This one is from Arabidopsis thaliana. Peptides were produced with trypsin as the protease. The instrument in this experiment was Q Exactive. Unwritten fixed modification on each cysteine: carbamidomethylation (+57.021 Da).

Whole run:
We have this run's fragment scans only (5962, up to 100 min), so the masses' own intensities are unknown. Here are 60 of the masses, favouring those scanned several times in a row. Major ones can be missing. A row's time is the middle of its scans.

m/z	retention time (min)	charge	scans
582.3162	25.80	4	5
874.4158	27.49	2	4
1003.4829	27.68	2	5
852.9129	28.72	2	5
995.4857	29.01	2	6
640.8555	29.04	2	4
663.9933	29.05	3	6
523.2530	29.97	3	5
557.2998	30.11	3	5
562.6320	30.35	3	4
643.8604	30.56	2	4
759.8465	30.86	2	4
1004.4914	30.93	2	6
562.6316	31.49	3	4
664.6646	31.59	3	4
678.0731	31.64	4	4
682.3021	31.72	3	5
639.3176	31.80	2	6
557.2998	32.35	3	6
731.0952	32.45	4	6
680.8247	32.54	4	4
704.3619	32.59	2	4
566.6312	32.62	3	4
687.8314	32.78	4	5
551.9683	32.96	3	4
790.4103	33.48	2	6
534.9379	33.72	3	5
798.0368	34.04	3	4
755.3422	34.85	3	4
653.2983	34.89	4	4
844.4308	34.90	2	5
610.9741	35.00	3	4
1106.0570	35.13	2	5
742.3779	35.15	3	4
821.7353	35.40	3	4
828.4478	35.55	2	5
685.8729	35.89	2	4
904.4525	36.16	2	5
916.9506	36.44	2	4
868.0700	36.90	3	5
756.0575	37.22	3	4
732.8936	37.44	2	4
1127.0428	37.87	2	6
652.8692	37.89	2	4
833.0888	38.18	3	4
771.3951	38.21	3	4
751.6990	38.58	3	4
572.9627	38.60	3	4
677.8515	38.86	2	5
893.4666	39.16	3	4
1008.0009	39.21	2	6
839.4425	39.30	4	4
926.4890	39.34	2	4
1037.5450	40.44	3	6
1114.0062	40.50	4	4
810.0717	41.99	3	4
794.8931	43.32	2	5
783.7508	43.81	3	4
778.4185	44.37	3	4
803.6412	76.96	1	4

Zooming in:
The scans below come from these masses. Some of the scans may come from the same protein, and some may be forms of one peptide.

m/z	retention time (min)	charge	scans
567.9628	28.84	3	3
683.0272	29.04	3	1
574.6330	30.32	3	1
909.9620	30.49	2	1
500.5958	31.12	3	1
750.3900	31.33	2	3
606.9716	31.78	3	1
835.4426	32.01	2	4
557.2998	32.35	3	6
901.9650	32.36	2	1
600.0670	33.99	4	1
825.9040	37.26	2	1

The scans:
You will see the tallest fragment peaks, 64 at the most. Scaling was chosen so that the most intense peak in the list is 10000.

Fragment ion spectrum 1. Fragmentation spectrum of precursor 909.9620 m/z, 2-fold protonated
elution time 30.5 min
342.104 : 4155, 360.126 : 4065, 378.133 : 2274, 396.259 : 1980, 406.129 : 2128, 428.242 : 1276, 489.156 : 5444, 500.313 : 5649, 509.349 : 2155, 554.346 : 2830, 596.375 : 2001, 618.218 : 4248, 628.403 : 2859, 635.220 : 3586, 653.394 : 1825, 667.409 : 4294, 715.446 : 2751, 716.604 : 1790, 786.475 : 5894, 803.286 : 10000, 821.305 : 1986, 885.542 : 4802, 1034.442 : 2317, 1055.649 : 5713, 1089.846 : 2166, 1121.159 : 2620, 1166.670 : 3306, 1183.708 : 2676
Match: ETM[+15.9949]EEQGLVASKPVAIT
Assignment confidence: confident
Other contenders: n/a
Protein: Uncharacterized protein At4g13200, chloroplastic (At4g13200, Q8LDV3)
Identified fragments:
b7-H2O: 803.286
y8: 786.475
y11: 1055.649
y5: 500.313
y9: 885.542
b5-H2O: 618.218
b3-H2O: 360.126
y12-NH3: 1166.670
y6: 628.403
y7: 715.446
y12: 1183.708
b3: 378.133
int. M[+15.9949]EE: 406.129
b7: 821.305
int. KPVA: 396.259

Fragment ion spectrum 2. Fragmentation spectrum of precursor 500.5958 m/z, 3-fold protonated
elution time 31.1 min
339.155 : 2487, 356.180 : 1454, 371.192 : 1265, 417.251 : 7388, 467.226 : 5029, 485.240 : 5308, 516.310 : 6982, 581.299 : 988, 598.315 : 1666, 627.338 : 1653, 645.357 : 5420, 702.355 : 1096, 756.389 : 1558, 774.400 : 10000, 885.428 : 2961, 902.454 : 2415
Match: QVQEIQEEVLER
Assignment confidence: confident
Other contenders: n/a
Protein: Uncharacterized protein At4g13200, chloroplastic (At4g13200, Q8LDV3)
Identified fragments:
y6: 774.400
y3: 417.251
y4: 516.310
y5: 645.357
b4: 485.240
b4-H2O: 467.226
y7-NH3: 885.428
y7: 902.454
b5: 598.315
y5-H2O: 627.338
y6-H2O: 756.389
int. QEI: 371.192
b5-NH3: 581.299

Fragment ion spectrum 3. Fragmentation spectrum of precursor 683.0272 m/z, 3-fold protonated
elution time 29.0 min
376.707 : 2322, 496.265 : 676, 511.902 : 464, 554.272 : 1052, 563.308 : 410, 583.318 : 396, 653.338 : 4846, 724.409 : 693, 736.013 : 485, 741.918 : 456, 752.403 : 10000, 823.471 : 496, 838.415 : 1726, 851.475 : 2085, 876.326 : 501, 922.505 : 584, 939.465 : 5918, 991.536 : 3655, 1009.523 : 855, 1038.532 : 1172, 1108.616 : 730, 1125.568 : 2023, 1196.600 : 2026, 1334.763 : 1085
Match: RNPDAVVVASVTSTSTVESK
Assignment confidence: probable
Other contenders: n/a
Protein: Uncharacterized protein At4g13200, chloroplastic (At4g13200, Q8LDV3)
Identified fragments:
b7: 752.403
y9: 939.465
b6: 653.338
b10-H2O: 991.536
b7²⁺: 376.707
b8: 851.475
y12: 1196.600
y11: 1125.568
y8: 838.415
y10: 1038.532
b5: 554.272
b11: 1108.616
a7: 724.409
b10-H2O²⁺: 496.265
b9: 922.505
y5: 563.308

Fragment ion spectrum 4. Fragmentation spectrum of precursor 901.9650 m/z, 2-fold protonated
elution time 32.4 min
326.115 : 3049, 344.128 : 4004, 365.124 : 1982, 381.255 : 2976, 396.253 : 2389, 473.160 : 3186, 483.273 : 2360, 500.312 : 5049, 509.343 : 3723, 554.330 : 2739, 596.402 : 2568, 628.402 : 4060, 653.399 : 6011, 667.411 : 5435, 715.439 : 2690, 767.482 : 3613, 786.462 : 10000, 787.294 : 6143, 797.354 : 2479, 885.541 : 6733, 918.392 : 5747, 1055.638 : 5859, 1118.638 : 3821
Compared with scan 1, the neutral mass is about 15.99 Da lighter. Shared peaks include that scan's y5, y6, y7, y8, y9 and y11.
Match: ETMEEQGLVASKPVAIT
Assignment confidence: probable
Other contenders: n/a
Protein: Uncharacterized protein At4g13200, chloroplastic (At4g13200, Q8LDV3)
Identified fragments:
y8: 786.462
y9: 885.541
b7-H2O: 787.294
y11: 1055.638
b8: 918.392
y5: 500.312
y6: 628.402
b3-H2O: 344.128
y7: 715.439

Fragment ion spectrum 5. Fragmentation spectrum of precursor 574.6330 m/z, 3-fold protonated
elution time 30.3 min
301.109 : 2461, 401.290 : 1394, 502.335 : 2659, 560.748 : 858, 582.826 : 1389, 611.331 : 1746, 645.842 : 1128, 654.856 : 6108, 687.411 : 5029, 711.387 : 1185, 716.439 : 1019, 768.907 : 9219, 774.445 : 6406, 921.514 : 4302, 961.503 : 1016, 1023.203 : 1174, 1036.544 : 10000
Match: GQDLSGKDFSGQTLIR
Assignment confidence: confident
Other contenders: n/a
Protein: Thylakoid lumenal 15 kDa protein 1, chloroplastic (At2g44920, O22160)
Identified fragments:
y9: 1036.544
y14²⁺: 768.907
y7: 774.445
y12²⁺: 654.856
y6: 687.411
y8: 921.514
y4: 502.335
b3: 301.109
y11²⁺: 611.331
y3: 401.290
y10²⁺: 582.826
y13²⁺: 711.387
y12-H2O²⁺: 645.842

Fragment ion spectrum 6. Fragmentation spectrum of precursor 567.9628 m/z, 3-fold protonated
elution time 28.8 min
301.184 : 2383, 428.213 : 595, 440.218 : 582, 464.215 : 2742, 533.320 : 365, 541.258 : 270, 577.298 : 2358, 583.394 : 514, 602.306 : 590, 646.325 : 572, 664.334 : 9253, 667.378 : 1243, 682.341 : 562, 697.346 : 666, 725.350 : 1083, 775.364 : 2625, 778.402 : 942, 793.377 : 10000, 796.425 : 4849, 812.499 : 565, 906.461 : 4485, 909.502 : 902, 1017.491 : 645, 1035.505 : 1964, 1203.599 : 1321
Match: VKPSSPAELESLM[+31.9898]GPK
Assignment confidence: probable
Other contenders: n/a
Protein: Glycine cleavage system H protein 1, mitochondrial (GDH1, P25855)
Identified fragments:
y7: 793.377
y6: 664.334
b8: 796.425
y8: 906.461
y4: 464.215
y7-H2O: 775.364
y3: 301.184
y5: 577.298
y9: 1035.505
y11: 1203.599
b7: 667.378
b15²⁺: 778.402
b9: 909.502
y9-H2O: 1017.491
y11²⁺: 602.306
int. PSSPA: 440.218
y6-H2O: 646.325

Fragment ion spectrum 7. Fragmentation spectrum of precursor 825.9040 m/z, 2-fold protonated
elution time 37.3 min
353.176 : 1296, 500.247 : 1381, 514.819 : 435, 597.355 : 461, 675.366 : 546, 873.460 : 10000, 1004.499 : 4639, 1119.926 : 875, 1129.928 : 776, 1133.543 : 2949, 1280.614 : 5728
Match: EQIFEMPTGGAAIMR
Assignment confidence: probable
Other contenders: n/a
Protein: Photosystem I reaction center subunit II-1, chloroplastic (psaD1, Q9S7H1) (or a close relative)
Identified fragments:
y9: 873.460
y12: 1280.614
y10: 1004.499
y11: 1133.543
b4-H2O: 500.247
y7: 675.366

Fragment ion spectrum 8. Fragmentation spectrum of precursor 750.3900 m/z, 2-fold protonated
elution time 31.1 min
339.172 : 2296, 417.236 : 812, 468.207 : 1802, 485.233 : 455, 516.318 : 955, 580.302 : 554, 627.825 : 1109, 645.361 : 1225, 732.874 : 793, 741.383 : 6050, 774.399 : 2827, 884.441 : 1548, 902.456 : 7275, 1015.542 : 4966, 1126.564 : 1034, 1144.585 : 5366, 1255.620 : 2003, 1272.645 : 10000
The same neutral mass as scan 2, at another charge and at about the same time. The peaks in common include that scan's b4, y4, y5, y6 and y7.
Match: QVQEIQEEVLER
Assignment confidence: confident
Other contenders: n/a
Protein: Uncharacterized protein At4g13200, chloroplastic (At4g13200, Q8LDV3)
Identified fragments:
y10: 1272.645
y7: 902.456
prec-H2O²⁺: 741.383
y9: 1144.585
y8: 1015.542
y6: 774.399
y10-NH3: 1255.620
b4-NH3: 468.207
y7-H2O: 884.441
y5: 645.361
y10-H2O²⁺: 627.825
y9-H2O: 1126.564
y4: 516.318
b5-H2O: 580.302
b4: 485.233

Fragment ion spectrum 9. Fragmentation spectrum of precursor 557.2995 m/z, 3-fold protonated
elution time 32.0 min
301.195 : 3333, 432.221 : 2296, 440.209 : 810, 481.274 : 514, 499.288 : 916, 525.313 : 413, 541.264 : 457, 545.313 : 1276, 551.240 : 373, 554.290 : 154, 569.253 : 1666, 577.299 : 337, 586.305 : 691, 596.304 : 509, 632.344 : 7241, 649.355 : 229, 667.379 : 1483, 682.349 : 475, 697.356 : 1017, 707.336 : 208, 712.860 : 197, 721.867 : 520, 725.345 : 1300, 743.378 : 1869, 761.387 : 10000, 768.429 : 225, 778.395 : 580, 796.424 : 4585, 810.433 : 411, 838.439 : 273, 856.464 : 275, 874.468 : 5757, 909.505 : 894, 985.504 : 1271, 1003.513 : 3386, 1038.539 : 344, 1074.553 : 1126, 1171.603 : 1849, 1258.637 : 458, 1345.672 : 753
Against scan 6, this peptide measures about 31.99 Da lighter. Shared peaks include scan 6's b7, b8 and b9. Moved by the same mass: that scan's y5 to 545.313, y6 to 632.344, y7 to 761.387, y8 to 874.468, y9 to 1003.513.
Match: VKPSSPAELESLMGPK
Assignment confidence: confident
Other contenders: n/a
Protein: Glycine cleavage system H protein 1, mitochondrial (GDH1, P25855)
Identified fragments:
y7: 761.387
y6: 632.344
y8: 874.468
b8: 796.424
y9: 1003.513
y7-H2O: 743.378
y11: 1171.603
int. PSSPAE: 569.253
b7: 667.379
y5: 545.313
y9-H2O: 985.504
y10: 1074.553
b5: 499.288
b9: 909.505
y13: 1345.672
y11²⁺: 586.305
y14²⁺: 721.867
b5-H2O: 481.274
y12: 1258.637
b10: 1038.539
y11-H2O²⁺: 577.299
y8-H2O: 856.464
a8: 768.429
y14-H2O²⁺: 712.860
b11-H2O²⁺: 554.290

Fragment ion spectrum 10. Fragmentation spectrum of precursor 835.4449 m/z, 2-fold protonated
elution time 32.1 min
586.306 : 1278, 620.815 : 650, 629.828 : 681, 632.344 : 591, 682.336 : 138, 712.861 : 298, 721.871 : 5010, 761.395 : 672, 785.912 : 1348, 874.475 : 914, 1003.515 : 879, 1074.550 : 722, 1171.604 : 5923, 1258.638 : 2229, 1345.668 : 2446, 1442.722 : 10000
The same neutral mass as scan 9, at another charge and at about the same time. Recurring here: that scan's y8, y9, y10, y11, y11²⁺, y12, y13 and y14²⁺.
Match: VKPSSPAELESLMGPK
Assignment confidence: likely
Other contenders: VKPSSPAELEALM[+15.9949]GPK - unlikely
Protein: Glycine cleavage system H protein 1, mitochondrial (GDH1, P25855), if the peptide is right
Identified fragments (best match):
y14: 1442.722
y11: 1171.604
y14²⁺: 721.871
y13: 1345.668
y12: 1258.638
y15²⁺: 785.912
y11²⁺: 586.306
y8: 874.475
y9: 1003.515
y10: 1074.550
y12²⁺: 629.828
y7: 761.395
y12-H2O²⁺: 620.815
y6: 632.344
y14-H2O²⁺: 712.861

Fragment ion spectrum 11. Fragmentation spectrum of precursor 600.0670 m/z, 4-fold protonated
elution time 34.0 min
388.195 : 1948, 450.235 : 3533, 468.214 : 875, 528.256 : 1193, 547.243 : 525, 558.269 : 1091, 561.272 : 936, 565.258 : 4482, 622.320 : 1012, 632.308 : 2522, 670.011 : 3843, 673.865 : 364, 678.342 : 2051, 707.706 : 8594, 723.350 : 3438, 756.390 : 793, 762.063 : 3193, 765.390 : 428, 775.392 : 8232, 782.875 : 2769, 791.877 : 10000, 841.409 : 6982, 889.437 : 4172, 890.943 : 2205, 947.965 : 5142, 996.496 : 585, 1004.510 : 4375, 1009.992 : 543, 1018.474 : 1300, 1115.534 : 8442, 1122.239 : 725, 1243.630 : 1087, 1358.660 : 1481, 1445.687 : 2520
Match: LYLLNVVHSDKPENPLDSSTR
Assignment confidence: confident
Other contenders: n/a
Protein: PsbP domain-containing protein 2, chloroplastic (PPD2, Q8VY52)
Identified fragments:
y14²⁺: 791.877
y19³⁺: 707.706
y10: 1115.534
y7: 775.392
y15²⁺: 841.409
y17²⁺: 947.965
y5: 565.258
y18²⁺: 1004.510
y8: 889.437
y18³⁺: 670.011
y4: 450.235
y13²⁺: 723.350
y20³⁺: 762.063
y14-H2O²⁺: 782.875
y17³⁺: 632.308
y13: 1445.687
y16²⁺: 890.943
y6: 678.342
y7²⁺: 388.195
y12: 1358.660
y9: 1018.474
y14³⁺: 528.256
y10²⁺: 558.269
y11: 1243.630
y11²⁺: 622.320
y15³⁺: 561.272
y5-H2O: 547.243

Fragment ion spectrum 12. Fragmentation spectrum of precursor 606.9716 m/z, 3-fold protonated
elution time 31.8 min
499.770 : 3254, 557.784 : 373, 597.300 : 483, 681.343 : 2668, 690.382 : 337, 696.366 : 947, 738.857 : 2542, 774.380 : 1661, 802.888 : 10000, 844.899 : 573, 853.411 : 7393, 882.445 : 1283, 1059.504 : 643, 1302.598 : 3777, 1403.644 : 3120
Match: ITGADFTDVPLRDDQR
Assignment confidence: probable
Other contenders: n/a
Protein: Thylakoid lumenal 15 kDa protein 1, chloroplastic (At2g44920, O22160)
Identified fragments:
y14²⁺: 802.888
y15²⁺: 853.411
y8²⁺: 499.770
y11²⁺: 681.343
y12²⁺: 738.857
y13²⁺: 774.380
y7-NH3: 882.445
y15-NH3²⁺: 844.899
int. PLRDD: 597.300

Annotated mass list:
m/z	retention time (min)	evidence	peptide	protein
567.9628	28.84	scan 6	VKPSSPAELESLM[+31.9898]GPK	GDH1
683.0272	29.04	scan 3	RNPDAVVVASVTSTSTVESK	At4g13200
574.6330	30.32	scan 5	GQDLSGKDFSGQTLIR	At2g44920
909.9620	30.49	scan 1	ETM[+15.9949]EEQGLVASKPVAIT	At4g13200
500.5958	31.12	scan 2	QVQEIQEEVLER	At4g13200
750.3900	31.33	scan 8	QVQEIQEEVLER	At4g13200
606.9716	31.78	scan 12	ITGADFTDVPLRDDQR	At2g44920
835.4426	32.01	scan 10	VKPSSPAELESLMGPK (uncertain)	GDH1, if the peptide is right
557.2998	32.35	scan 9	VKPSSPAELESLMGPK	GDH1
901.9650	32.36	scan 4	ETMEEQGLVASKPVAIT	At4g13200
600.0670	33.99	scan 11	LYLLNVVHSDKPENPLDSSTR	PPD2
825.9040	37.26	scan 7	EQIFEMPTGGAAIMR	psaD1 (or a close relative)

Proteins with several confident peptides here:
- Scans 1, 2, 3, 4 and 8: 3 peptides of Uncharacterized protein At4g13200, chloroplastic (At4g13200, Q8LDV3). These scans cover residues 111-122 and 133-169 of its 185 residues.
- Scans 5 and 12: 2 peptides of Thylakoid lumenal 15 kDa protein 1, chloroplastic (At2g44920, O22160). These scans cover residues 95-110 and 184-199 of its 224 residues.